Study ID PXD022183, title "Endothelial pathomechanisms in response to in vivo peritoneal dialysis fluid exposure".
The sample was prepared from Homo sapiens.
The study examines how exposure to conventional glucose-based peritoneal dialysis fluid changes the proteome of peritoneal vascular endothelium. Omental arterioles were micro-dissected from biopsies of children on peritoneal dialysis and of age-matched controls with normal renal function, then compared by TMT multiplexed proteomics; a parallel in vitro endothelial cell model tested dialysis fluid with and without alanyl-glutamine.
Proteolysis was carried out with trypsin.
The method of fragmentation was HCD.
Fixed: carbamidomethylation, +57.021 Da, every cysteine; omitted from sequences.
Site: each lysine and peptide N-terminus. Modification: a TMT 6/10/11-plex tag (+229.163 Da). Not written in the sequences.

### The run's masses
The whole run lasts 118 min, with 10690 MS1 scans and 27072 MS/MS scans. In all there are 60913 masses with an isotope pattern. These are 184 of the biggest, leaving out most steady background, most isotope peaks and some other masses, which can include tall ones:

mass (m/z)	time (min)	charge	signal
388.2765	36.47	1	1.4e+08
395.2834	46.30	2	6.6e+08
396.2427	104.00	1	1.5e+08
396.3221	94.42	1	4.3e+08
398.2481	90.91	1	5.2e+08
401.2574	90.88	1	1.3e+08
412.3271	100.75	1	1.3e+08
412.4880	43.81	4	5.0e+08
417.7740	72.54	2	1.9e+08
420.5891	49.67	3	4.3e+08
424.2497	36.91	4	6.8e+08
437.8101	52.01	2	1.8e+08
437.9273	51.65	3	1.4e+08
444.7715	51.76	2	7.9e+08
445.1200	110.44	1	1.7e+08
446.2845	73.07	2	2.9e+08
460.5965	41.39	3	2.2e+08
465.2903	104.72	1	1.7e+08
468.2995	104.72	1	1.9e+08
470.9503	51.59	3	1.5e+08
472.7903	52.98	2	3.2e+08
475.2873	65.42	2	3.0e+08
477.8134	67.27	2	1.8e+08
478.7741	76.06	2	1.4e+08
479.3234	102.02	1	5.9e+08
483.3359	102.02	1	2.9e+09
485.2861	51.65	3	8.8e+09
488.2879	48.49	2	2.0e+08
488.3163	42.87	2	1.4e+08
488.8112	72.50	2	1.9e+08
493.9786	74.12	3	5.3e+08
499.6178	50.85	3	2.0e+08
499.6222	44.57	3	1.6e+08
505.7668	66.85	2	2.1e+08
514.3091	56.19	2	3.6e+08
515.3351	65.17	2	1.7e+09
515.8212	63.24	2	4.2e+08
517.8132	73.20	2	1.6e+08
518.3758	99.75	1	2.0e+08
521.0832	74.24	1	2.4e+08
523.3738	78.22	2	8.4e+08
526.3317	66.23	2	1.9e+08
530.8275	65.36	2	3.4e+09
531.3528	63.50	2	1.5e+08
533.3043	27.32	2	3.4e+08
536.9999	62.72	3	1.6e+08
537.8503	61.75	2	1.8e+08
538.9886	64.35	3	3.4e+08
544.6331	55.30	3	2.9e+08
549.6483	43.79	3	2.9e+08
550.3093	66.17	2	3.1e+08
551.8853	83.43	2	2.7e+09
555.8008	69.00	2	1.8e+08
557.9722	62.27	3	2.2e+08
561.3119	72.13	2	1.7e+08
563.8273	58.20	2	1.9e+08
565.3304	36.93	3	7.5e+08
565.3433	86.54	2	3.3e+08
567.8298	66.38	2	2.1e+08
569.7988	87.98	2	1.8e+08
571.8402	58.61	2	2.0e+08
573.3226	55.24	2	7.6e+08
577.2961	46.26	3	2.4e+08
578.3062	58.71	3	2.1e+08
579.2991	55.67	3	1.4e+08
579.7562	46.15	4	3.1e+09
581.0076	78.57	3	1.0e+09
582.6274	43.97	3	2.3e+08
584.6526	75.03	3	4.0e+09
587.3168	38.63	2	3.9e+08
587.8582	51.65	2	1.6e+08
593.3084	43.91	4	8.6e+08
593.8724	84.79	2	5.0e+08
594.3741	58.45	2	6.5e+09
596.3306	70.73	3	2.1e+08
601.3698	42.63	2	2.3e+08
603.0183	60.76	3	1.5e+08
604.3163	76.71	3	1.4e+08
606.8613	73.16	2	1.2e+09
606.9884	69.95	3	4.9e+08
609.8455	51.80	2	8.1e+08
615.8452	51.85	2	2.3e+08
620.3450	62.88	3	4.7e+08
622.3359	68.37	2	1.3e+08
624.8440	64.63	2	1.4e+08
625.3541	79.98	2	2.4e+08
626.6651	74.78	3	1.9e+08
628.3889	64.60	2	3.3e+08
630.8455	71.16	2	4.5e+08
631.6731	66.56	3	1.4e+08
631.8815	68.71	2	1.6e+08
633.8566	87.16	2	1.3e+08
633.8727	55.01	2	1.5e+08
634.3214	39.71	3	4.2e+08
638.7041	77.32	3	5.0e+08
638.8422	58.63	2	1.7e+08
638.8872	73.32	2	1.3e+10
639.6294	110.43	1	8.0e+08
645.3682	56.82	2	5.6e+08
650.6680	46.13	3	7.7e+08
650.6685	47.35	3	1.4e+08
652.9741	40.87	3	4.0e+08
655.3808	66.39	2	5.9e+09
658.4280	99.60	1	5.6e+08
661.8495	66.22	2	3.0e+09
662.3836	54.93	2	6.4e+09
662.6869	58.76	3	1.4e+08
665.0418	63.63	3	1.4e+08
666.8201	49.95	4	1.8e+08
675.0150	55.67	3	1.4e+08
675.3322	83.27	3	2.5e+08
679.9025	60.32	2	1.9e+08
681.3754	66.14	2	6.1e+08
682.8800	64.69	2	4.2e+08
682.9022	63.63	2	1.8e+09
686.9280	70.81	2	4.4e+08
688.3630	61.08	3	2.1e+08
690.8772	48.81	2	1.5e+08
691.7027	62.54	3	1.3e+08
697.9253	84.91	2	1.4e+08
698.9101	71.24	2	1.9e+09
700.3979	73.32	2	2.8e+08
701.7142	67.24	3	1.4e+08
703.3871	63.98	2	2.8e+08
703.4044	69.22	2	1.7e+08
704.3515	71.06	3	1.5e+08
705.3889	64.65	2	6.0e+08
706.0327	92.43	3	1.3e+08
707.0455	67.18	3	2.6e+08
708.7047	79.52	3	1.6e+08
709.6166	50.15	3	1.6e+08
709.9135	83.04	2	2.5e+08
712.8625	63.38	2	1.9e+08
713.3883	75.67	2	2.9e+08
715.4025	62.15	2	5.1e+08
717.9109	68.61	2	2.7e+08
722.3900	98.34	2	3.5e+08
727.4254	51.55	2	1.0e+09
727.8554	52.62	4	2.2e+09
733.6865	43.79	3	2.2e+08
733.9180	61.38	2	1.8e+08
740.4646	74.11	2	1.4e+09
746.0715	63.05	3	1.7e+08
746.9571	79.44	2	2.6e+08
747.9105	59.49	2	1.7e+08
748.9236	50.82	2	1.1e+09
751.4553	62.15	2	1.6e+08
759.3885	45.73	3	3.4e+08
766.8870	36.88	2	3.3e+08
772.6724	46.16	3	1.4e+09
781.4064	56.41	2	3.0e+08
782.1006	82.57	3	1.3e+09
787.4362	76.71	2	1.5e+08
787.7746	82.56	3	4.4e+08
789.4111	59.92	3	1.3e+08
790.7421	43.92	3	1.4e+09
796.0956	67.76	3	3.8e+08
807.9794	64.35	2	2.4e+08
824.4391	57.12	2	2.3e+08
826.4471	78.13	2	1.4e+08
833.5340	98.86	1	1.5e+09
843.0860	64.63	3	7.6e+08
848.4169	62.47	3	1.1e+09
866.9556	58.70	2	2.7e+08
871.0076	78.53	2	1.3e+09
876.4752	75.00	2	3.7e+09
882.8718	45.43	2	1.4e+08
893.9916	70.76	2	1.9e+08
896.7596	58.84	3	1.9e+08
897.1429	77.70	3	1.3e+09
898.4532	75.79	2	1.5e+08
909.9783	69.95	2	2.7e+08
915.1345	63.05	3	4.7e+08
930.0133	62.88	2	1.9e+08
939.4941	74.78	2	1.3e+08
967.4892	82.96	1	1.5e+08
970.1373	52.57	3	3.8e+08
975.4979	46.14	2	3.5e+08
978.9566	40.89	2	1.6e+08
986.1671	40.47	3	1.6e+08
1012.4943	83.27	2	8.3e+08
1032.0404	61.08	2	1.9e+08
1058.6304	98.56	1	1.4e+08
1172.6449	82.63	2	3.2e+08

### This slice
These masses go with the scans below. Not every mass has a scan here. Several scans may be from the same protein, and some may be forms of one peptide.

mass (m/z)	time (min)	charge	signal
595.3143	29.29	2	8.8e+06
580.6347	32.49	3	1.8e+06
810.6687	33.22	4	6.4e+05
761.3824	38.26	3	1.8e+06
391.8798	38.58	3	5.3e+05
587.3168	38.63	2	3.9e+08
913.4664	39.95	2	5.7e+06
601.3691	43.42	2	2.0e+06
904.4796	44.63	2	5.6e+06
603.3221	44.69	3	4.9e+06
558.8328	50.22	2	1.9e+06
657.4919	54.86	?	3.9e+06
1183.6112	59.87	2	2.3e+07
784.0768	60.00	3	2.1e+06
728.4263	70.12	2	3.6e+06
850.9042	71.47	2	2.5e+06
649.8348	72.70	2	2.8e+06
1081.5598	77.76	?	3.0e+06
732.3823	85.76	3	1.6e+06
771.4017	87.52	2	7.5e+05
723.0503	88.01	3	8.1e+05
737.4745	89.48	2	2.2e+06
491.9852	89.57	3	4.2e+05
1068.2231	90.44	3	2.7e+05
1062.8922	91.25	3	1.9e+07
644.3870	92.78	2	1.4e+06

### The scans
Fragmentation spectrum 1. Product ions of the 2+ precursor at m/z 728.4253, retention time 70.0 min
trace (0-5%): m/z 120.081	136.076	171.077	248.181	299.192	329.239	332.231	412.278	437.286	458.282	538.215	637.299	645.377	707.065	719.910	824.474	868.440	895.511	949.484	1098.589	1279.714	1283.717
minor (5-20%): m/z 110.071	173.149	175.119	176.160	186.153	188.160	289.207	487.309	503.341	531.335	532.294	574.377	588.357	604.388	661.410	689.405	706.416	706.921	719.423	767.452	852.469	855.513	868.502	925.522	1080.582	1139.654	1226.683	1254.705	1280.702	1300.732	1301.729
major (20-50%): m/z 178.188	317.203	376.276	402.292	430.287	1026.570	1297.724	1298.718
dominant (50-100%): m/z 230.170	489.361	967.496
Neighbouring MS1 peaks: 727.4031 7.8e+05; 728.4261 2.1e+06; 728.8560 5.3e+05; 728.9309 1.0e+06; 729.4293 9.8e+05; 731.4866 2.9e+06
Assignment: SITGTYDLK
Confidence in the match: high
Lower-ranked matches: none found
Protein: Alpha-1-antitrypsin (SERPINA1, P01009)
Assignments: 376.276 [y1], 489.361 [y2], 604.388 [y3], 767.452 [y4], 868.502 [y5], 925.522 [y6], 1026.570 [y7], 1139.654 [y8], 317.203 [b1], 430.287 [b2], 531.335 [b3], 588.357 [b4], 689.405 [b5], 852.469 [b6], 967.496 [b7], 1080.582 [b8], 412.278 [b2-18], 949.484 [b7-18], 289.207 [a1], 402.292 [a2], 503.341 [a3], 661.410 [a5], 824.474 [a6], 719.423 [p-18(2+)], 719.910 [p-17(2+)], 136.076 [immonium Y], 230.170 [tag ion]

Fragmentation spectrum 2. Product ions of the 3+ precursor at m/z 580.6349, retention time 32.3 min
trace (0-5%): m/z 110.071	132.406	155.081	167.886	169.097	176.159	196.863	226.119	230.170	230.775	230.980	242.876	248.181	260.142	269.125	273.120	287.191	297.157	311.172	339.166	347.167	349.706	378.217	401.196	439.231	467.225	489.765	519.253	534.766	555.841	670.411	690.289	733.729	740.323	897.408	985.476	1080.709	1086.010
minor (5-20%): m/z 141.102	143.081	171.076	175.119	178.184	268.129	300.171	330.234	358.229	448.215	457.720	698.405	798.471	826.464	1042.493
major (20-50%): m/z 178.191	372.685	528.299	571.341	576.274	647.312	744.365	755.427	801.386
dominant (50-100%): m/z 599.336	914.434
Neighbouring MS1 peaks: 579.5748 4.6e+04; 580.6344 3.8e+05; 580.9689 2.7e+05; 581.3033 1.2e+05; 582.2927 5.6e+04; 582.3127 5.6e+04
Assignment: GAP(ox)GAVGAP(ox)GPAGATGDR
Confidence in the match: medium
Lower-ranked matches: none found
Protein: Collagen alpha-2(I) chain (COL1A2, P08123), if the peptide is right
Assignments: 175.119 [y1], 347.167 [y3], 448.215 [y4], 519.253 [y5], 576.274 [y6], 647.312 [y7], 744.365 [y8], 372.685 [y8(2+)], 801.386 [y9], 401.196 [y9(2+)], 914.434 [y10], 457.720 [y10(2+)], 985.476 [y11], 1042.493 [y12], 287.191 [b1], 358.229 [b2], 528.299 [b4], 599.336 [b5], 698.405 [b6], 755.427 [b7], 826.464 [b8], 273.120 [y2-17], 897.408 [y10-17], 330.234 [a2], 571.341 [a5], 670.411 [a6], 798.471 [a8], 141.102 [int. PA-28], 143.081 [int. P(ox)G-28], 155.081 [int. GP], 169.097 [int. PA], 171.076 [int. P(ox)G], 226.119 [int. GPA], 268.129 [int. P(ox)GP], 297.157 [int. PAGA], 339.166 [int. AP(ox)GP], 467.225 [int. P(ox)GPAGA], 230.170 [tag ion]

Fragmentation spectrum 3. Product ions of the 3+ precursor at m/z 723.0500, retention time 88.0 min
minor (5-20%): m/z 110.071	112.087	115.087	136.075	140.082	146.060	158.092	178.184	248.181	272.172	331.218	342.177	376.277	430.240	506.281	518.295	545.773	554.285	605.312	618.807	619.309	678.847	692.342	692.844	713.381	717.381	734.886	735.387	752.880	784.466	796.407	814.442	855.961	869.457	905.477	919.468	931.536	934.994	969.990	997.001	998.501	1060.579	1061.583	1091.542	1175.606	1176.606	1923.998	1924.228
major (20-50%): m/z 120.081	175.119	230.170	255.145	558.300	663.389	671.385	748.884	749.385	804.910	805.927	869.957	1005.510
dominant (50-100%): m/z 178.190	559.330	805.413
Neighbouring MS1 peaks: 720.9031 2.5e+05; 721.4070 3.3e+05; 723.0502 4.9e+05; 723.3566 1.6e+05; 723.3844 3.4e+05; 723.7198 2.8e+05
Assignment: TLDSW(kyn)RDEFLIQASPR
Confidence in the match: fairly high
Lower-ranked matches: none found
Protein: Ras-related protein Rab-7a (RAB7A, P51149)
Assignments: 175.119 [y1], 272.172 [y2], 430.240 [y4], 558.300 [y5], 671.385 [y6], 784.466 [y7], 931.536 [y8], 1060.579 [y9], 1175.606 [y10], 804.910 [y13(2+)], 331.218 [b1], 559.330 [b3], 554.285 [b7(2+)], 618.807 [b8(2+)], 692.342 [b9(2+)], 748.884 [b10(2+)], 869.457 [b12(2+)], 158.092 [y1-17], 255.145 [y2-17], 342.177 [y3-17], 752.880 [y12-17(2+)], 545.773 [b7-17(2+)], 717.381 [p-17(3+)], 112.087 [immonium R-17], 120.081 [immonium F], 230.170 [tag ion], 619.309 [b8(2+) 13C], 692.844 [b9(2+) 13C], 749.385 [b10(2+) 13C]

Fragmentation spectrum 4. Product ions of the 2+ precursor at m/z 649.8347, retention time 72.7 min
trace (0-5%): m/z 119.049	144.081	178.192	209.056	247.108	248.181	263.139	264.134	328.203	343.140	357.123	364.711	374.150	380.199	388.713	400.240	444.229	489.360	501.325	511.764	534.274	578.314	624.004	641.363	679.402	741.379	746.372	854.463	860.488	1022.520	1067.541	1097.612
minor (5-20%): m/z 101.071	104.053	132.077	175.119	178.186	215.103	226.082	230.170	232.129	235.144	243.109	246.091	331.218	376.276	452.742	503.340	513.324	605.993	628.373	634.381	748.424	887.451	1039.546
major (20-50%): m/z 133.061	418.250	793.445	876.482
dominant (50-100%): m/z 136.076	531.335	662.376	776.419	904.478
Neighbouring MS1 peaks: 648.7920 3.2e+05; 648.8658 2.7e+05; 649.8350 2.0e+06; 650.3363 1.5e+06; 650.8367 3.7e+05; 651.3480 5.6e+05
Assignment: TSLMNQYVN
Confidence in the match: high
Lower-ranked matches: none found
Protein: Ras-related protein Rab-7a (RAB7A, P51149)
Assignments: 133.061 [y1], 232.129 [y2], 331.218 [b1], 418.250 [b2], 531.335 [b3], 662.376 [b4], 776.419 [b5], 904.478 [b6], 1067.541 [b7], 215.103 [y2-17], 400.240 [b2-18], 513.324 [b3-18], 887.451 [b6-17], 503.340 [a3], 634.381 [a4], 748.424 [a5], 876.482 [a6], 1039.546 [a7], 235.144 [int. YV-28], 243.109 [int. NQ], 246.091 [int. MN], 263.139 [int. YV], 374.150 [int. MNQ], 101.071 [immonium Q], 104.053 [immonium M], 136.076 [immonium Y], 230.170 [tag ion]

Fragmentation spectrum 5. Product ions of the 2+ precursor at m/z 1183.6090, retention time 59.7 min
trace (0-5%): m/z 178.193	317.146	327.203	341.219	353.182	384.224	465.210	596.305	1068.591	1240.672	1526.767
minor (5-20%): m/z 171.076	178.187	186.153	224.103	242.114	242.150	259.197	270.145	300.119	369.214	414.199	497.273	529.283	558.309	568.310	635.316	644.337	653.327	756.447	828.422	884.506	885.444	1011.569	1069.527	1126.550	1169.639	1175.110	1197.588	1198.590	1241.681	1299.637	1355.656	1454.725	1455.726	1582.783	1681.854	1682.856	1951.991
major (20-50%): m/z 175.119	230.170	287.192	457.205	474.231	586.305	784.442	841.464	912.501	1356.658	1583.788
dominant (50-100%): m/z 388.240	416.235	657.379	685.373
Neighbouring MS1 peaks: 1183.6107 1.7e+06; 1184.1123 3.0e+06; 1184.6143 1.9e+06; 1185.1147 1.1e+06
Assignment: GEP(ox)GVVGAVGTAGPSGPSGLP(ox)GER
Confidence in the match: medium
Lower-ranked matches: none found
Protein: Collagen alpha-2(I) chain (COL1A2, P08123), if the peptide is right
Assignments: 175.119 [y1], 474.231 [y4], 644.337 [y6], 828.422 [y8], 885.444 [y9], 1069.527 [y11], 1126.550 [y12], 1197.588 [y13], 1355.656 [y15], 1454.725 [y16], 1582.783 [y18], 1681.854 [y19], 287.192 [b1], 416.235 [b2], 529.283 [b3], 586.305 [b4], 685.373 [b5], 784.442 [b6], 841.464 [b7], 912.501 [b8], 1011.569 [b9], 1068.591 [b10], 1169.639 [b11], 1240.672 [b12], 457.205 [y4-17], 259.197 [a1], 388.240 [a2], 558.309 [a4], 657.379 [a5], 756.447 [a6], 884.506 [a8], 1175.110 [p-17(2+)], 171.076 [int. P(ox)G], 224.103 [int. GPS-18], 242.114 [int. GPS], 270.145 [int. P(ox)GV], 300.119 [int. EP(ox)G], 327.203 [int. VVGA], 369.214 [int. P(ox)GVV], 497.273 [int. P(ox)GVVGA], 230.170 [tag ion], 1198.590 [y13 13C], 1241.681 [b12 13C], 1356.658 [y15 13C]

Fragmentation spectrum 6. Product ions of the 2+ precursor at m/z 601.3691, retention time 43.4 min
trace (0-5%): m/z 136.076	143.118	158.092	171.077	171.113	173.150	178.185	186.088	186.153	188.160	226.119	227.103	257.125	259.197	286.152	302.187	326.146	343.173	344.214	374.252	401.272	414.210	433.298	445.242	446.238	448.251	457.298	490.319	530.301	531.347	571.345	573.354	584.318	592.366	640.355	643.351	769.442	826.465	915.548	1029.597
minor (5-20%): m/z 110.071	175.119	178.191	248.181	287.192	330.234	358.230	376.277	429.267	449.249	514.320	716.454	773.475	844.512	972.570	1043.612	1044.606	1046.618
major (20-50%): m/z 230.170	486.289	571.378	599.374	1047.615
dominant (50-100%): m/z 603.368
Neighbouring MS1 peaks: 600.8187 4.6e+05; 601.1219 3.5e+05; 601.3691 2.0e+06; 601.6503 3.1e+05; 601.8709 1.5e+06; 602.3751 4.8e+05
Assignment: GAAGIP(ox)GGK
Confidence in the match: fairly high
Lower-ranked matches: none found
Protein: Collagen alpha-2(I) chain (COL1A2, P08123)
Assignments: 376.277 [y1], 433.298 [y2], 490.319 [y3], 603.368 [y4], 302.187 [y4(2+)], 716.454 [y5], 773.475 [y6], 844.512 [y7], 915.548 [y8], 287.192 [b1], 358.230 [b2], 429.267 [b3], 486.289 [b4], 599.374 [b5], 769.442 [b7], 826.465 [b8], 259.197 [a1], 330.234 [a2], 401.272 [a3], 571.378 [a5], 592.366 [p-18(2+)], 143.118 [int. GI-28], 171.077 [int. P(ox)G], 171.113 [int. GI], 230.170 [tag ion]

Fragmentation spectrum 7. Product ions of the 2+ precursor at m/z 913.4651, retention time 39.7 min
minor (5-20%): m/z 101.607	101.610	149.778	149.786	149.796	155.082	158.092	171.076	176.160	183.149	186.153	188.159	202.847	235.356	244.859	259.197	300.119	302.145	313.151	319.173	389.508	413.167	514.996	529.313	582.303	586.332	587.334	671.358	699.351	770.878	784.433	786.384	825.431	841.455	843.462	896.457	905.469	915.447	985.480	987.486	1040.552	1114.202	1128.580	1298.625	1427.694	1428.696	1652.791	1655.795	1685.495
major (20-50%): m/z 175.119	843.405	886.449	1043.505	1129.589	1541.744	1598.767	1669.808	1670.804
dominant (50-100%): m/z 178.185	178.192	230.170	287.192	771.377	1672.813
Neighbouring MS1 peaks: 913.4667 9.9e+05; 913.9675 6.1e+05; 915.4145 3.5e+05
Assignment: GP(ox)P(ox)GESGAAGPTGPIGSR
Confidence in the match: medium
Lower-ranked matches: none found
Protein: Collagen alpha-2(I) chain (COL1A2, P08123), if the peptide is right
Assignments: 175.119 [y1], 319.173 [y3], 529.313 [y5], 586.332 [y6], 784.433 [y8], 841.455 [y9], 1040.552 [y12], 287.192 [b1], 699.351 [b5], 786.384 [b6], 843.405 [b7], 985.480 [b9], 158.092 [y1-17], 302.145 [y3-17], 259.197 [a1], 671.358 [a5], 300.119 [int. P(ox)GE], 313.151 [int. GPTG], 413.167 [int. P(ox)P(ox)GE], 230.170 [tag ion]

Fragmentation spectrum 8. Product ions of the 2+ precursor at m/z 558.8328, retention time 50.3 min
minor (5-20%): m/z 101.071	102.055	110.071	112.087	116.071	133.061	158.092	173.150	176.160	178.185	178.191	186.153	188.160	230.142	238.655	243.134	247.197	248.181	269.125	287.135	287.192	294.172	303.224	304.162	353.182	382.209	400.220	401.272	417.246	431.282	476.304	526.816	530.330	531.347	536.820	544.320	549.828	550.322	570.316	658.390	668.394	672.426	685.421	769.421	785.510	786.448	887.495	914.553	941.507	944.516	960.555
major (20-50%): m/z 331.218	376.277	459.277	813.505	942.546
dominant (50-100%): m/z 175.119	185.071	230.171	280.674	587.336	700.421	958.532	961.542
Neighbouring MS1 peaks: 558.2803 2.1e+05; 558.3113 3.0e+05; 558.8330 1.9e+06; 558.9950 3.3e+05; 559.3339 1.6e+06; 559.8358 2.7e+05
Assignment: TQQLLER
Confidence in the match: high
Lower-ranked matches: none found
Protein: Large ribosomal subunit protein mL38 (MRPL38, Q96DV4)
Assignments: 175.119 [y1], 304.162 [y2], 417.246 [y3], 530.330 [y4], 658.390 [y5], 786.448 [y6], 331.218 [b1], 459.277 [b2], 587.336 [b3], 700.421 [b4], 813.505 [b5], 942.546 [b6], 158.092 [y1-17], 287.135 [y2-17], 400.220 [y3-17], 769.421 [y6-17], 303.224 [a1], 431.282 [a2], 672.426 [a4], 785.510 [a5], 914.553 [a6], 549.828 [p-18(2+)], 550.322 [p-17(2+)], 243.134 [int. LE], 101.071 [immonium Q], 102.055 [immonium E], 112.087 [immonium R-17], 230.171 [tag ion]

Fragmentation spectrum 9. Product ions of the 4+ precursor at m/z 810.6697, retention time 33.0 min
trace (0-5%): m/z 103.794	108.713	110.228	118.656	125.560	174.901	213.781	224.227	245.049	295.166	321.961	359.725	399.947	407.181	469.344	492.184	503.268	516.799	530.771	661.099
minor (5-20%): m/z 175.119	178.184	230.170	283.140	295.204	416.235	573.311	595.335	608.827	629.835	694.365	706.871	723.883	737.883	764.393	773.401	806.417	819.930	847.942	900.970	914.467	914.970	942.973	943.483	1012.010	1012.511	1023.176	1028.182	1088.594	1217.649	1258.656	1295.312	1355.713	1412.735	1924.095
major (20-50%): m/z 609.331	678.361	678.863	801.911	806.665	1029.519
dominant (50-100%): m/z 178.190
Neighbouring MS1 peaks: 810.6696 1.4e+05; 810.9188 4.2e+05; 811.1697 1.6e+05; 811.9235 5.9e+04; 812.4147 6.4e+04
Assignment: GESGNKGEP(ox)GSAGPQGPP(ox)GPSGEEGKR
Confidence in the match: medium
Lower-ranked matches: none found
Protein: Collagen alpha-2(I) chain (COL1A2, P08123), if the peptide is right
Assignments: 175.119 [y1], 295.204 [y3(2+)], 359.725 [y4(2+)], 573.311 [y9(2+)], 1258.656 [y10], 629.835 [y10(2+)], 1355.713 [y11], 678.361 [y11(2+)], 1412.735 [y12], 706.871 [y12(2+)], 847.942 [y15(2+)], 1012.010 [y19(2+)], 416.235 [b2], 503.268 [b3], 1217.649 [b8], 609.331 [b8(2+)], 694.365 [b10(2+)], 737.883 [b11(2+)], 773.401 [b12(2+)], 801.911 [b13(2+)], 914.467 [b15(2+)], 942.973 [b16(2+)], 764.393 [b12-18(2+)], 806.417 [p-17(4+)], 283.140 [int. GPQ], 230.170 [tag ion], 678.863 [y11(2+) 13C], 806.665 [p-17(4+) 13C], 914.970 [b15(2+) 13C], 943.483 [b16(2+) 13C], 1012.511 [y19(2+) 13C]

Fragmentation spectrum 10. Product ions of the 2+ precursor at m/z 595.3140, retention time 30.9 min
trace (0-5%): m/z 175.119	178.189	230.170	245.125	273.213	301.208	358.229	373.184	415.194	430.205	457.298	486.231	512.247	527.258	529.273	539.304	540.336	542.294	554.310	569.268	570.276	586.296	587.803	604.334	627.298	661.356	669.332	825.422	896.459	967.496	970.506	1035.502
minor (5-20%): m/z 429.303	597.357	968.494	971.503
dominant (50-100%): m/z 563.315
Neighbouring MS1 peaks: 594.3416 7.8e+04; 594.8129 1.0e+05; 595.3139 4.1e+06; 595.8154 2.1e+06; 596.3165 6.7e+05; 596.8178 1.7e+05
Assignment: AGVM(ox)GPP(ox)GSR
Confidence in the match: medium
Lower-ranked matches: none found
Protein: Collagen alpha-2(I) chain (COL1A2, P08123), if the peptide is right
Assignments: 175.119 [y1], 529.273 [y5], 586.296 [y6], 301.208 [b1], 358.229 [b2], 457.298 [b3], 604.334 [b4], 661.356 [b5], 245.125 [y2-17], 415.194 [y4-17], 512.247 [y5-17], 569.268 [y6-17], 669.332 [y7-64], 825.422 [y9-64], 540.336 [b4-64], 597.357 [b5-64], 273.213 [a1], 429.303 [a3], 563.315 [p-64(2+)], 230.170 [tag ion]

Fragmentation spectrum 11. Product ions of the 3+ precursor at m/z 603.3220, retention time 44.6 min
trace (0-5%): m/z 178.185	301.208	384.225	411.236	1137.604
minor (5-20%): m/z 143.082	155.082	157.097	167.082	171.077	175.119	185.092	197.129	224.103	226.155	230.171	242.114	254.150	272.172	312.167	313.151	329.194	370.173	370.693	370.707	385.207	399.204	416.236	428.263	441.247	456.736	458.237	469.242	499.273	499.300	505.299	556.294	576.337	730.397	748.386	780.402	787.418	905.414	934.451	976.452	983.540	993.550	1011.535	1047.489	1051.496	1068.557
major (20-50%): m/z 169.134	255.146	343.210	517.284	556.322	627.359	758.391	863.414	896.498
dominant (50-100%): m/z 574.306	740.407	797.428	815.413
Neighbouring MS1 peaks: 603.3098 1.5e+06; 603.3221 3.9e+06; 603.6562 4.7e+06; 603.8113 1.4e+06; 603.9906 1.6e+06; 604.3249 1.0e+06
Assignment: GETGPSGPVGP(ox)AGAVGPR
Confidence in the match: fairly high
Lower-ranked matches: none found
Protein: Collagen alpha-2(I) chain (COL1A2, P08123)
Assignments: 175.119 [y1], 272.172 [y2], 329.194 [y3], 428.263 [y4], 499.300 [y5], 556.322 [y6], 627.359 [y7], 740.407 [y8], 370.707 [y8(2+)], 797.428 [y9], 896.498 [y10], 993.550 [y11], 1137.604 [y13], 416.236 [b2], 517.284 [b3], 574.306 [b4], 758.391 [b6], 815.413 [b7], 1011.535 [b9], 1068.557 [b10], 255.146 [y2-17], 312.167 [y3-17], 411.236 [y4-17], 780.402 [y9-17], 499.273 [b3-18], 556.294 [b4-18], 730.397 [a6], 787.418 [a7], 983.540 [a9], 143.082 [int. GP(ox)-28], 155.082 [int. GP], 157.097 [int. VG], 167.082 [int. PS-18], 169.134 [int. PV-28], 171.077 [int. GP(ox)], 185.092 [int. PS], 197.129 [int. PV], 224.103 [int. GPS-18], 242.114 [int. GPS], 254.150 [int. GPV], 313.151 [int. P(ox)AGA], 469.242 [int. P(ox)AGAVG], 230.171 [tag ion]

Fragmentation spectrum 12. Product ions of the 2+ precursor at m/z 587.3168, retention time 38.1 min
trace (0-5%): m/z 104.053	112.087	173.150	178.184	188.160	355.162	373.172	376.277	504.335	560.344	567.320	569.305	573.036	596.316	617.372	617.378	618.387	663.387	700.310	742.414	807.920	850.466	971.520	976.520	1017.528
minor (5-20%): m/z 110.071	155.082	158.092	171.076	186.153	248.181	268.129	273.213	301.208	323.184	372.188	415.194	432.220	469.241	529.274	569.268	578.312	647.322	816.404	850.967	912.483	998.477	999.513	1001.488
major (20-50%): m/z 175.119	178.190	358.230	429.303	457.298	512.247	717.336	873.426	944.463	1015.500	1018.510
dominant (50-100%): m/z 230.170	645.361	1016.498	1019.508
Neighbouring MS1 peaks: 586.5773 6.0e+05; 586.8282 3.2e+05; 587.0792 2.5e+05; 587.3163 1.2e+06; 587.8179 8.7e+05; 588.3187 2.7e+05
Assignment: AGVMGPP(ox)GSR
Confidence in the match: high
Lower-ranked matches: none found
Protein: Collagen alpha-2(I) chain (COL1A2, P08123)
Assignments: 175.119 [y1], 432.220 [y4], 529.274 [y5], 717.336 [y7], 816.404 [y8], 873.426 [y9], 301.208 [b1], 358.230 [b2], 457.298 [b3], 645.361 [b5], 742.414 [b6], 912.483 [b8], 999.513 [b9], 158.092 [y1-17], 415.194 [y4-17], 512.247 [y5-17], 569.268 [y6-17], 700.310 [y7-17], 273.213 [a1], 429.303 [a3], 971.520 [a9], 578.312 [p-18(2+)], 155.082 [int. GP], 171.076 [int. P(ox)G], 268.129 [int. GPP(ox)], 355.162 [int. PP(ox)GS], 104.053 [immonium M], 112.087 [immonium R-17], 230.170 [tag ion]

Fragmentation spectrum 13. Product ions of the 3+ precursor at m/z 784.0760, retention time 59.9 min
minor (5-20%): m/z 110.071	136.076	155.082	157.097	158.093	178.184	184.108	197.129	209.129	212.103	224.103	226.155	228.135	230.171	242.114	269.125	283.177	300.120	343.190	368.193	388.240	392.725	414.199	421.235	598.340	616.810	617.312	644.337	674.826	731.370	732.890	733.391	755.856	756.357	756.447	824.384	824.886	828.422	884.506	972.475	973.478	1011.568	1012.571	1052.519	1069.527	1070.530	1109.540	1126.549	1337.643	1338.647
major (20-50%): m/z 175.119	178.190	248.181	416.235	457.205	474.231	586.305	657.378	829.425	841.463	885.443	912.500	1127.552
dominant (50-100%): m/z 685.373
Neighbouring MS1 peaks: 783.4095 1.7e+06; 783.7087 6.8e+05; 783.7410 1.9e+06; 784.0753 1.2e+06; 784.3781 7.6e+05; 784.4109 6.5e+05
Assignment: unknown

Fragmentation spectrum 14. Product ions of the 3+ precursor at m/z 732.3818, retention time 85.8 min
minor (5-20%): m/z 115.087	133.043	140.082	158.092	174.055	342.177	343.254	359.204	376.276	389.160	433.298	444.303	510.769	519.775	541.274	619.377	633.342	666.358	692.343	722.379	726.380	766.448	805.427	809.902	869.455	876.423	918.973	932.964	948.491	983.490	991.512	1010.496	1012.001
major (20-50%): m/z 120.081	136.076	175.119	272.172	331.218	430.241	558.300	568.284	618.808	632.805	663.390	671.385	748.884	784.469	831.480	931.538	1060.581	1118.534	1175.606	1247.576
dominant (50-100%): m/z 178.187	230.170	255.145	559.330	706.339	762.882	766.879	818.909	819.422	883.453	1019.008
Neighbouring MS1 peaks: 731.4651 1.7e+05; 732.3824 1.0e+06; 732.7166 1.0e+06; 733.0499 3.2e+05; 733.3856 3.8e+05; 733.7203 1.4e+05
Compared with scan 3, the neutral mass is about 28.00 Da heavier. The peaks in common include that scan's y2, y4, y5, y6, y7, y8, y9 and y10. Shifted by that mass, divided by the ion's charge: scan 3's b7(2+) to 568.284, b8(2+) to 632.805, b9(2+) to 706.339, b10(2+) to 762.882, b12(2+) to 883.453.
Assignment: TLDSW(diox)RDEFLIQASPR
Confidence in the match: fairly high
Lower-ranked matches: none found
Protein: Ras-related protein Rab-7a (RAB7A, P51149)
Assignments: 175.119 [y1], 272.172 [y2], 359.204 [y3], 430.241 [y4], 558.300 [y5], 671.385 [y6], 784.469 [y7], 931.538 [y8], 1060.581 [y9], 1175.606 [y10], 666.358 [y11(2+)], 818.909 [y13(2+)], 876.423 [y14(2+)], 932.964 [y15(2+)], 331.218 [b1], 444.303 [b2], 559.330 [b3], 510.769 [b6(2+)], 568.284 [b7(2+)], 632.805 [b8(2+)], 706.339 [b9(2+)], 762.882 [b10(2+)], 819.422 [b11(2+)], 883.453 [b12(2+)], 918.973 [b13(2+)], 158.092 [y1-17], 255.145 [y2-17], 342.177 [y3-17], 541.274 [y5-17], 766.879 [y12-17(2+)], 809.902 [y13-18(2+)], 1118.534 [b7-17], 1247.576 [b8-17], 726.380 [p-18(3+)], 120.081 [immonium F], 230.170 [tag ion]

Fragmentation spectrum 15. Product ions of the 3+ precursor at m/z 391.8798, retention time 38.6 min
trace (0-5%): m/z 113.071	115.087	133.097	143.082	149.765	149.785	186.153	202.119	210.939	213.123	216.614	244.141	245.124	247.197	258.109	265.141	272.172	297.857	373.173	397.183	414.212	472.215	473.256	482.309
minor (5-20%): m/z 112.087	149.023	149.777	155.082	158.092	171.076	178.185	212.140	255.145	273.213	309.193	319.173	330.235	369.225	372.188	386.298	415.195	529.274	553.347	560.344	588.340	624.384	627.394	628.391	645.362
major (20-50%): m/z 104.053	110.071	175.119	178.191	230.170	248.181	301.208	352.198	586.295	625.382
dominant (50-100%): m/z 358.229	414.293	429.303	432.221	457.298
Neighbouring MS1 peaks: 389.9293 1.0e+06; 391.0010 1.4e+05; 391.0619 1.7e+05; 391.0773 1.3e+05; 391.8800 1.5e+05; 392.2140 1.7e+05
The same neutral mass as scan 12, in a different charge state. Recurring here: scan 12's b1, b2, b3, b5, y1, y4 and y5.
Assignment: AGVMGPP(ox)GSR
Confidence in the match: fairly high
Lower-ranked matches: none found
Protein: Collagen alpha-2(I) chain (COL1A2, P08123)
Assignments: 175.119 [y1], 319.173 [y3], 432.221 [y4], 216.614 [y4(2+)], 529.274 [y5], 265.141 [y5(2+)], 586.295 [y6], 301.208 [b1], 358.229 [b2], 457.298 [b3], 588.340 [b4], 645.362 [b5], 158.092 [y1-17], 244.141 [y2-18], 245.124 [y2-17], 414.212 [y4-18], 415.195 [y4-17], 273.213 [a1], 330.235 [a2], 429.303 [a3], 560.344 [a4], 143.082 [int. P(ox)G-28], 155.082 [int. GP], 171.076 [int. P(ox)G], 258.109 [int. P(ox)GS], 104.053 [immonium M], 112.087 [immonium R-17], 230.170 [tag ion]

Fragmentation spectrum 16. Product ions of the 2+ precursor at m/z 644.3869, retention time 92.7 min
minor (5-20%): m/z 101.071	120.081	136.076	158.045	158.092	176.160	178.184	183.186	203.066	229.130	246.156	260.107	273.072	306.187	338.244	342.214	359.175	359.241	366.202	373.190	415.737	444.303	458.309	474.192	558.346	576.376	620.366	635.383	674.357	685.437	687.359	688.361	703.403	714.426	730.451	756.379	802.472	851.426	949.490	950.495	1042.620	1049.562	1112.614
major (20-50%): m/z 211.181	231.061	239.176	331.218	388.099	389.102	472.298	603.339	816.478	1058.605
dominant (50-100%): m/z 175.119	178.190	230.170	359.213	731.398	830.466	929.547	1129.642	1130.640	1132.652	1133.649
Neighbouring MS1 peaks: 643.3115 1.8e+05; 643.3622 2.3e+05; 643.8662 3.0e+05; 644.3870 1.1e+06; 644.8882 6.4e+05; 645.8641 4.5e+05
Assignment: ELMQVVLAR
Confidence in the match: high
Lower-ranked matches: none found
Protein: AP-1 complex subunit sigma-1A (AP1S1, P61966)
Assignments: 175.119 [y1], 246.156 [y2], 359.241 [y3], 458.309 [y4], 685.437 [y6], 816.478 [y7], 359.213 [b1], 472.298 [b2], 603.339 [b3], 731.398 [b4], 830.466 [b5], 1042.620 [b7], 158.092 [y1-17], 229.130 [y2-17], 342.214 [y3-17], 331.218 [a1], 444.303 [a2], 703.403 [a4], 802.472 [a5], 635.383 [p-18(2+)], 260.107 [int. MQ], 359.175 [int. MQV], 373.190 [int. LMQ], 101.071 [immonium Q], 230.170 [tag ion]

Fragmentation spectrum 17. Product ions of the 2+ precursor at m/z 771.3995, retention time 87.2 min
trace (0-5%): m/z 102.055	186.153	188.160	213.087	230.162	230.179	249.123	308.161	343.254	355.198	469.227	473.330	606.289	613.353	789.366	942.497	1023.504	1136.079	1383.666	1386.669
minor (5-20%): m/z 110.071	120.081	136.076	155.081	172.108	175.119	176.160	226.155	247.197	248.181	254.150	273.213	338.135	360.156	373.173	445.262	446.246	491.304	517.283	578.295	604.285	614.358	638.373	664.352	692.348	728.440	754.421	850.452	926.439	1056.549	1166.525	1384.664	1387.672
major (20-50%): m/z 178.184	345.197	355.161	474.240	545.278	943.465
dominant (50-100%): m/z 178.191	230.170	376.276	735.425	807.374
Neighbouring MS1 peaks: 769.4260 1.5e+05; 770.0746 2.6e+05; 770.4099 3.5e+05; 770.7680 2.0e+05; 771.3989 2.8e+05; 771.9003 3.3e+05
Assignment: DEAFDPFDK
Confidence in the match: high
Lower-ranked matches: none found
Protein: 1-phosphatidylinositol 4,5-bisphosphate phosphodiesterase gamma-1 (PLCG1, P19174)
Assignments: 376.276 [y1], 491.304 [y2], 638.373 [y3], 735.425 [y4], 850.452 [y5], 345.197 [b1], 474.240 [b2], 545.278 [b3], 692.348 [b4], 807.374 [b5], 1166.525 [b8], 789.366 [b5-18], 446.246 [a2], 517.283 [a3], 664.352 [a4], 213.087 [int. DP], 360.156 [int. FDP], 102.055 [immonium E], 120.081 [immonium F], 230.170 [tag ion]

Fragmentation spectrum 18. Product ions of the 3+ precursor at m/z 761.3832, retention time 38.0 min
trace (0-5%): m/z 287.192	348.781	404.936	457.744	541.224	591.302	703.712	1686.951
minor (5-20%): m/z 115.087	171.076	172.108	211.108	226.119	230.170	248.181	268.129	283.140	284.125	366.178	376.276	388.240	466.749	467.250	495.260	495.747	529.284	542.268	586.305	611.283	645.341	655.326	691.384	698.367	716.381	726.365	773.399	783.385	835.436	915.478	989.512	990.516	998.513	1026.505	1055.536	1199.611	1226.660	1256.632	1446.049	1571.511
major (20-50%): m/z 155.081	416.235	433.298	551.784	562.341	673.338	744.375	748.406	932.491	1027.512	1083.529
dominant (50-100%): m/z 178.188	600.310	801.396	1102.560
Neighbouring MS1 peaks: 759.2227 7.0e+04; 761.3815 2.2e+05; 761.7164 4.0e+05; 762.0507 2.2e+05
Assignment: GEP(ox)GSAGPQGPP(ox)GPSGEEGK
Confidence in the match: fairly high
Lower-ranked matches: none found
Protein: Collagen alpha-2(I) chain (COL1A2, P08123)
Assignments: 376.276 [y1], 433.298 [y2], 562.341 [y3], 691.384 [y4], 748.406 [y5], 835.436 [y6], 932.491 [y7], 466.749 [y7(2+)], 989.512 [y8], 495.260 [y8(2+)], 1102.560 [y9], 551.784 [y9(2+)], 1199.611 [y10], 600.310 [y10(2+)], 1256.632 [y11], 287.192 [b1], 416.235 [b2], 529.284 [b3], 586.305 [b4], 673.338 [b5], 744.375 [b6], 801.396 [b7], 1026.505 [b9], 1083.529 [b10], 457.744 [y7-18(2+)], 591.302 [y10-18(2+)], 655.326 [b5-18], 726.365 [b6-18], 783.385 [b7-18], 388.240 [a2], 645.341 [a5], 716.381 [a6], 773.399 [a7], 998.513 [a9], 1055.536 [a10], 155.081 [int. GP], 171.076 [int. P(ox)G], 211.108 [int. PP(ox)], 226.119 [int. PQ], 268.129 [int. GPP(ox)], 283.140 [int. GPQ], 541.224 [int. P(ox)GPSGE], 230.170 [tag ion], 990.516 [y8 13C]

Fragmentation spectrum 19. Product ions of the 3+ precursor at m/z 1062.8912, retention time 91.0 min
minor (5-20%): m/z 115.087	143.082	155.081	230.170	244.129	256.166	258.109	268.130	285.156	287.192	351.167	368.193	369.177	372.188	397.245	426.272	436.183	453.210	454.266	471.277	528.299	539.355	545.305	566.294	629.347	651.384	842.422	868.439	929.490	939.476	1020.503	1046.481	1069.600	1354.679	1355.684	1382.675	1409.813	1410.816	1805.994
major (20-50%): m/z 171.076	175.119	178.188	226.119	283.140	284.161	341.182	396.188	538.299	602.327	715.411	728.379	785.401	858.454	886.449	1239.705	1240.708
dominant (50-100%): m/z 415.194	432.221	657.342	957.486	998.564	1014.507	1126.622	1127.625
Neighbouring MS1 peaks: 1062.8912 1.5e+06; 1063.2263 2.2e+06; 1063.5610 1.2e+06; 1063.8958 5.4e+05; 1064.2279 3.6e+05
Assignment: GPSGEAGTAGPP(ox)GTP(ox)GPQGLLGAP(ox)GILGLP(ox)GSR
Confidence in the match: medium
Lower-ranked matches: none found
Protein: Collagen alpha-2(I) chain (COL1A2, P08123), if the peptide is right
Assignments: 175.119 [y1], 432.221 [y4], 545.305 [y5], 602.327 [y6], 715.411 [y7], 998.564 [y10], 1069.600 [y11], 1126.622 [y12], 1239.705 [y13], 1409.813 [y15], 287.192 [b1], 471.277 [b3], 528.299 [b4], 657.342 [b5], 728.379 [b6], 785.401 [b7], 886.449 [b8], 957.486 [b9], 1014.507 [b10], 1382.675 [b14], 415.194 [y4-17], 868.439 [b8-18], 939.476 [b9-18], 629.347 [a5], 858.454 [a8], 929.490 [a9], 1354.679 [a14], 143.082 [int. P(ox)G-28], 155.081 [int. GP], 171.076 [int. P(ox)G], 226.119 [int. PQ], 258.109 [int. GEA], 268.130 [int. GPP(ox)], 283.140 [int. GPQ], 284.161 [int. P(ox)GI], 341.182 [int. GLP(ox)G], 369.177 [int. PP(ox)GT], 396.188 [int. P(ox)GPQ], 397.245 [int. P(ox)GIL], 453.210 [int. P(ox)GPQG], 454.266 [int. P(ox)GILG], 566.294 [int. P(ox)GPQGL], 230.170 [tag ion], 1127.625 [y12 13C], 1240.708 [y13 13C], 1355.684 [a14 13C], 1410.816 [y15 13C]

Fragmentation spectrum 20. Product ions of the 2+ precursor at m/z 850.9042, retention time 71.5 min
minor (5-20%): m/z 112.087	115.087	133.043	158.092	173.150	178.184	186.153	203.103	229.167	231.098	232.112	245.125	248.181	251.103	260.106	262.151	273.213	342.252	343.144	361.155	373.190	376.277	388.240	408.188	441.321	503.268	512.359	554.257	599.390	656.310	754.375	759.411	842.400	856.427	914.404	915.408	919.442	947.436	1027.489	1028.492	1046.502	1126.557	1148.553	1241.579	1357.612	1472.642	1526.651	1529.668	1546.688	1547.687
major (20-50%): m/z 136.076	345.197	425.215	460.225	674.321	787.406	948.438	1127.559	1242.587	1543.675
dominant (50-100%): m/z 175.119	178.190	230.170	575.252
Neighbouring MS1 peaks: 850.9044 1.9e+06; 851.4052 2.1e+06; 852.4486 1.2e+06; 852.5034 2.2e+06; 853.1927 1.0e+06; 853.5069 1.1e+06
Assignment: DDDVLCVTEYSR
Confidence in the match: high
Lower-ranked matches: none found
Protein: Laminin subunit alpha-3 (LAMA3, Q16787)
Assignments: 175.119 [y1], 262.151 [y2], 425.215 [y3], 554.257 [y4], 754.375 [y6], 914.404 [y7], 1027.489 [y8], 1126.557 [y9], 1241.579 [y10], 345.197 [b1], 460.225 [b2], 575.252 [b3], 674.321 [b4], 787.406 [b5], 947.436 [b6], 1046.502 [b7], 158.092 [y1-17], 245.125 [y2-17], 408.188 [y3-17], 656.310 [b4-18], 1028.492 [b7-18], 759.411 [a5], 919.442 [a6], 203.103 [int. TE-28], 231.098 [int. TE], 232.112 [int. CV-28], 251.103 [int. YS], 260.106 [int. CV], 343.144 [int. CVT-18], 361.155 [int. CVT], 373.190 [int. VLC], 112.087 [immonium R-17], 133.043 [immonium C(cam)], 136.076 [immonium Y], 230.170 [tag ion], 915.408 [y7 13C]

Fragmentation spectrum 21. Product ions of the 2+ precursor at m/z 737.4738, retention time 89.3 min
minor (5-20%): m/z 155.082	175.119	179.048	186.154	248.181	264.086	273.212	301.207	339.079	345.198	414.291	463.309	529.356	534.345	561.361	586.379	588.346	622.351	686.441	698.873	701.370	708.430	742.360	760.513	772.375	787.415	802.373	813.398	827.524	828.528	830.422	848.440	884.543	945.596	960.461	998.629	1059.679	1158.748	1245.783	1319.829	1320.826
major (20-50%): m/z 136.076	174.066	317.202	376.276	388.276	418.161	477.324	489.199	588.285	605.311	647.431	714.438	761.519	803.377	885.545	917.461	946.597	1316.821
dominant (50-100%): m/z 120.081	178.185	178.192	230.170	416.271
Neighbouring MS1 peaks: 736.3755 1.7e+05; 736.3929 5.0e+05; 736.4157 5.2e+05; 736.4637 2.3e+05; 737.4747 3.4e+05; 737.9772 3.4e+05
Assignment: SVLGQLGITK
Confidence in the match: high
Lower-ranked matches: none found
Protein: Alpha-1-antitrypsin (SERPINA1, P01009)
Assignments: 376.276 [y1], 477.324 [y2], 647.431 [y4], 760.513 [y5], 945.596 [y7], 317.202 [b1], 416.271 [b2], 529.356 [b3], 586.379 [b4], 714.438 [b5], 827.524 [b6], 884.543 [b7], 388.276 [a2], 686.441 [a5], 230.170 [tag ion]

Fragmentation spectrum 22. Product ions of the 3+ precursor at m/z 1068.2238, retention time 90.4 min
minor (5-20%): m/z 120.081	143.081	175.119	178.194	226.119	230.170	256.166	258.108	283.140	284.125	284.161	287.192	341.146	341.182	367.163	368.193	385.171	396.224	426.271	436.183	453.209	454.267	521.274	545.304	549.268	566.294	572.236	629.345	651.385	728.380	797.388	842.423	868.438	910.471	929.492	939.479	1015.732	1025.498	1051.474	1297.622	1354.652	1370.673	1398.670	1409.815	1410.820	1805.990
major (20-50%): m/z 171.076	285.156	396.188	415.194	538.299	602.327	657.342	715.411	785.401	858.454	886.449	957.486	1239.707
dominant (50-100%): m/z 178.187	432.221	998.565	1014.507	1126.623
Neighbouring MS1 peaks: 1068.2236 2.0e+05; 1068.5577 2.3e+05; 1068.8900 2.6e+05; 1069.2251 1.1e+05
Assignment: GPSGEAGTAGP(ox)P(ox)GTP(ox)GPQGLLGAP(ox)GILGLP(ox)GSR
Confidence in the match: medium
Lower-ranked matches: none found
Protein: Collagen alpha-2(I) chain (COL1A2, P08123), if the peptide is right
Assignments: 175.119 [y1], 432.221 [y4], 545.304 [y5], 602.327 [y6], 715.411 [y7], 998.565 [y10], 1126.623 [y12], 1239.707 [y13], 1409.815 [y15], 287.192 [b1], 657.342 [b5], 728.380 [b6], 785.401 [b7], 886.449 [b8], 957.486 [b9], 1014.507 [b10], 1297.622 [b13], 1398.670 [b14], 415.194 [y4-17], 868.438 [b8-18], 939.479 [b9-18], 629.345 [a5], 858.454 [a8], 929.492 [a9], 1370.673 [a14], 143.081 [int. GP(ox)-28], 171.076 [int. GP(ox)], 226.119 [int. PQ], 258.108 [int. GEA], 283.140 [int. GPQ], 284.125 [int. GP(ox)P(ox)], 284.161 [int. P(ox)GI], 341.146 [int. GP(ox)P(ox)G], 341.182 [int. GLP(ox)G], 385.171 [int. P(ox)P(ox)GT], 396.188 [int. P(ox)GPQ], 396.224 [int. PQGL], 453.209 [int. P(ox)GPQG], 454.267 [int. P(ox)GILG], 566.294 [int. P(ox)GPQGL], 230.170 [tag ion], 1410.820 [y15 13C]

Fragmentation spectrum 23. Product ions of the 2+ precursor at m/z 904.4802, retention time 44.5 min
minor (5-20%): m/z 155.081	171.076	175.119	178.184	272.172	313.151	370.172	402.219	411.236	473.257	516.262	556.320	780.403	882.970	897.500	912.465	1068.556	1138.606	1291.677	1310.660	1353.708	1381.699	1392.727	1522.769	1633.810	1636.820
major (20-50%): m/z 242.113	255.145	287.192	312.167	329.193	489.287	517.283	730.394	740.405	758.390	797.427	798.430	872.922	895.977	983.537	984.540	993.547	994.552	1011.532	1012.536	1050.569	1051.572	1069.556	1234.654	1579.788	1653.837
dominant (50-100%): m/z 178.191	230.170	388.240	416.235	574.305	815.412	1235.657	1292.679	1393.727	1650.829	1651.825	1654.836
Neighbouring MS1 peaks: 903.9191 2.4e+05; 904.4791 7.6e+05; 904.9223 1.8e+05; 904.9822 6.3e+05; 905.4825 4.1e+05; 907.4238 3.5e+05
The same neutral mass as scan 11, in a different charge state and at about the same time. Recurring here: that scan's b10, y1, y2, y3, y6, y8, y9 and y11.
Assignment: GETGPSGPVGP(ox)AGAVGPR
Confidence in the match: medium
Lower-ranked matches: none found
Protein: Collagen alpha-2(I) chain (COL1A2, P08123), if the peptide is right
Assignments: 175.119 [y1], 272.172 [y2], 329.193 [y3], 556.320 [y6], 740.405 [y8], 797.427 [y9], 993.547 [y11], 1050.569 [y12], 1234.654 [y14], 1291.677 [y15], 1392.727 [y16], 287.192 [b1], 416.235 [b2], 517.283 [b3], 574.305 [b4], 758.390 [b6], 815.412 [b7], 912.465 [b8], 1011.532 [b9], 1068.556 [b10], 255.145 [y2-17], 312.167 [y3-17], 411.236 [y4-17], 780.403 [y9-17], 388.240 [a2], 489.287 [a3], 730.394 [a6], 983.537 [a9], 155.081 [int. GP], 171.076 [int. GP(ox)], 242.113 [int. GPS], 313.151 [int. P(ox)AGA], 230.170 [tag ion]

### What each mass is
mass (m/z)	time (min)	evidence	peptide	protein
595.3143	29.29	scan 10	AGVM(ox)GPP(ox)GSR (uncertain)	COL1A2, if the peptide is right
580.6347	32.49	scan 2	GAP(ox)GAVGAP(ox)GPAGATGDR (uncertain)	COL1A2, if the peptide is right
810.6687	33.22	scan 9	GESGNKGEP(ox)GSAGPQGPP(ox)GPSGEEGKR (uncertain)	COL1A2, if the peptide is right
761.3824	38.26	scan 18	GEP(ox)GSAGPQGPP(ox)GPSGEEGK	COL1A2
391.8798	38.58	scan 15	AGVMGPP(ox)GSR	COL1A2
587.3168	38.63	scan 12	AGVMGPP(ox)GSR	COL1A2
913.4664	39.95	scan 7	GP(ox)P(ox)GESGAAGPTGPIGSR (uncertain)	COL1A2, if the peptide is right
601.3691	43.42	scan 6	GAAGIP(ox)GGK	COL1A2
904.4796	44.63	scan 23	GETGPSGPVGP(ox)AGAVGPR (uncertain)	COL1A2, if the peptide is right
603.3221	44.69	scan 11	GETGPSGPVGP(ox)AGAVGPR	COL1A2
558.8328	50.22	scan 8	TQQLLER	MRPL38
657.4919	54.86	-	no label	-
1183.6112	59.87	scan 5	GEP(ox)GVVGAVGTAGPSGPSGLP(ox)GER (uncertain)	COL1A2, if the peptide is right
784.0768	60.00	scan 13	no label	-
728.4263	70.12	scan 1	SITGTYDLK	SERPINA1
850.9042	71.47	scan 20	DDDVLCVTEYSR	LAMA3
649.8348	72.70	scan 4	TSLMNQYVN	RAB7A
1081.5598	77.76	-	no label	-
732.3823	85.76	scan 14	TLDSW(diox)RDEFLIQASPR	RAB7A
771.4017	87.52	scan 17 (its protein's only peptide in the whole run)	DEAFDPFDK	PLCG1 (rests on one peptide)
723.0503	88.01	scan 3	TLDSW(kyn)RDEFLIQASPR	RAB7A
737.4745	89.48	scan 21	SVLGQLGITK	SERPINA1
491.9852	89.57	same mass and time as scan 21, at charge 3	SVLGQLGITK	SERPINA1
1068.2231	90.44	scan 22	GPSGEAGTAGP(ox)P(ox)GTP(ox)GPQGLLGAP(ox)GILGLP(ox)GSR (uncertain)	COL1A2, if the peptide is right
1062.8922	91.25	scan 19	GPSGEAGTAGPP(ox)GTP(ox)GPQGLLGAP(ox)GILGLP(ox)GSR (uncertain)	COL1A2, if the peptide is right
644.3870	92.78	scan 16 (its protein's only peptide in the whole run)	ELMQVVLAR	AP1S1 (rests on one peptide)

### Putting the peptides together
- Scans 1 and 21: 2 peptides of Alpha-1-antitrypsin (SERPINA1, P01009). These scans cover residues 316-334 of its 418 residues.
- Scans 3, 4 and 14: 2 peptides of Ras-related protein Rab-7a (RAB7A, P51149). These scans cover residues 22-30 and 98-113 of its 207 residues.
- Scans 6, 11, 12, 15 and 18: 4 peptides of Collagen alpha-2(I) chain (COL1A2, P08123). These scans cover residues 361-380, 414-423, 646-654 and 979-996 of its 1366 residues. Scans 2, 5, 7, 9, 10, 19, 22 and 23 may belong here too.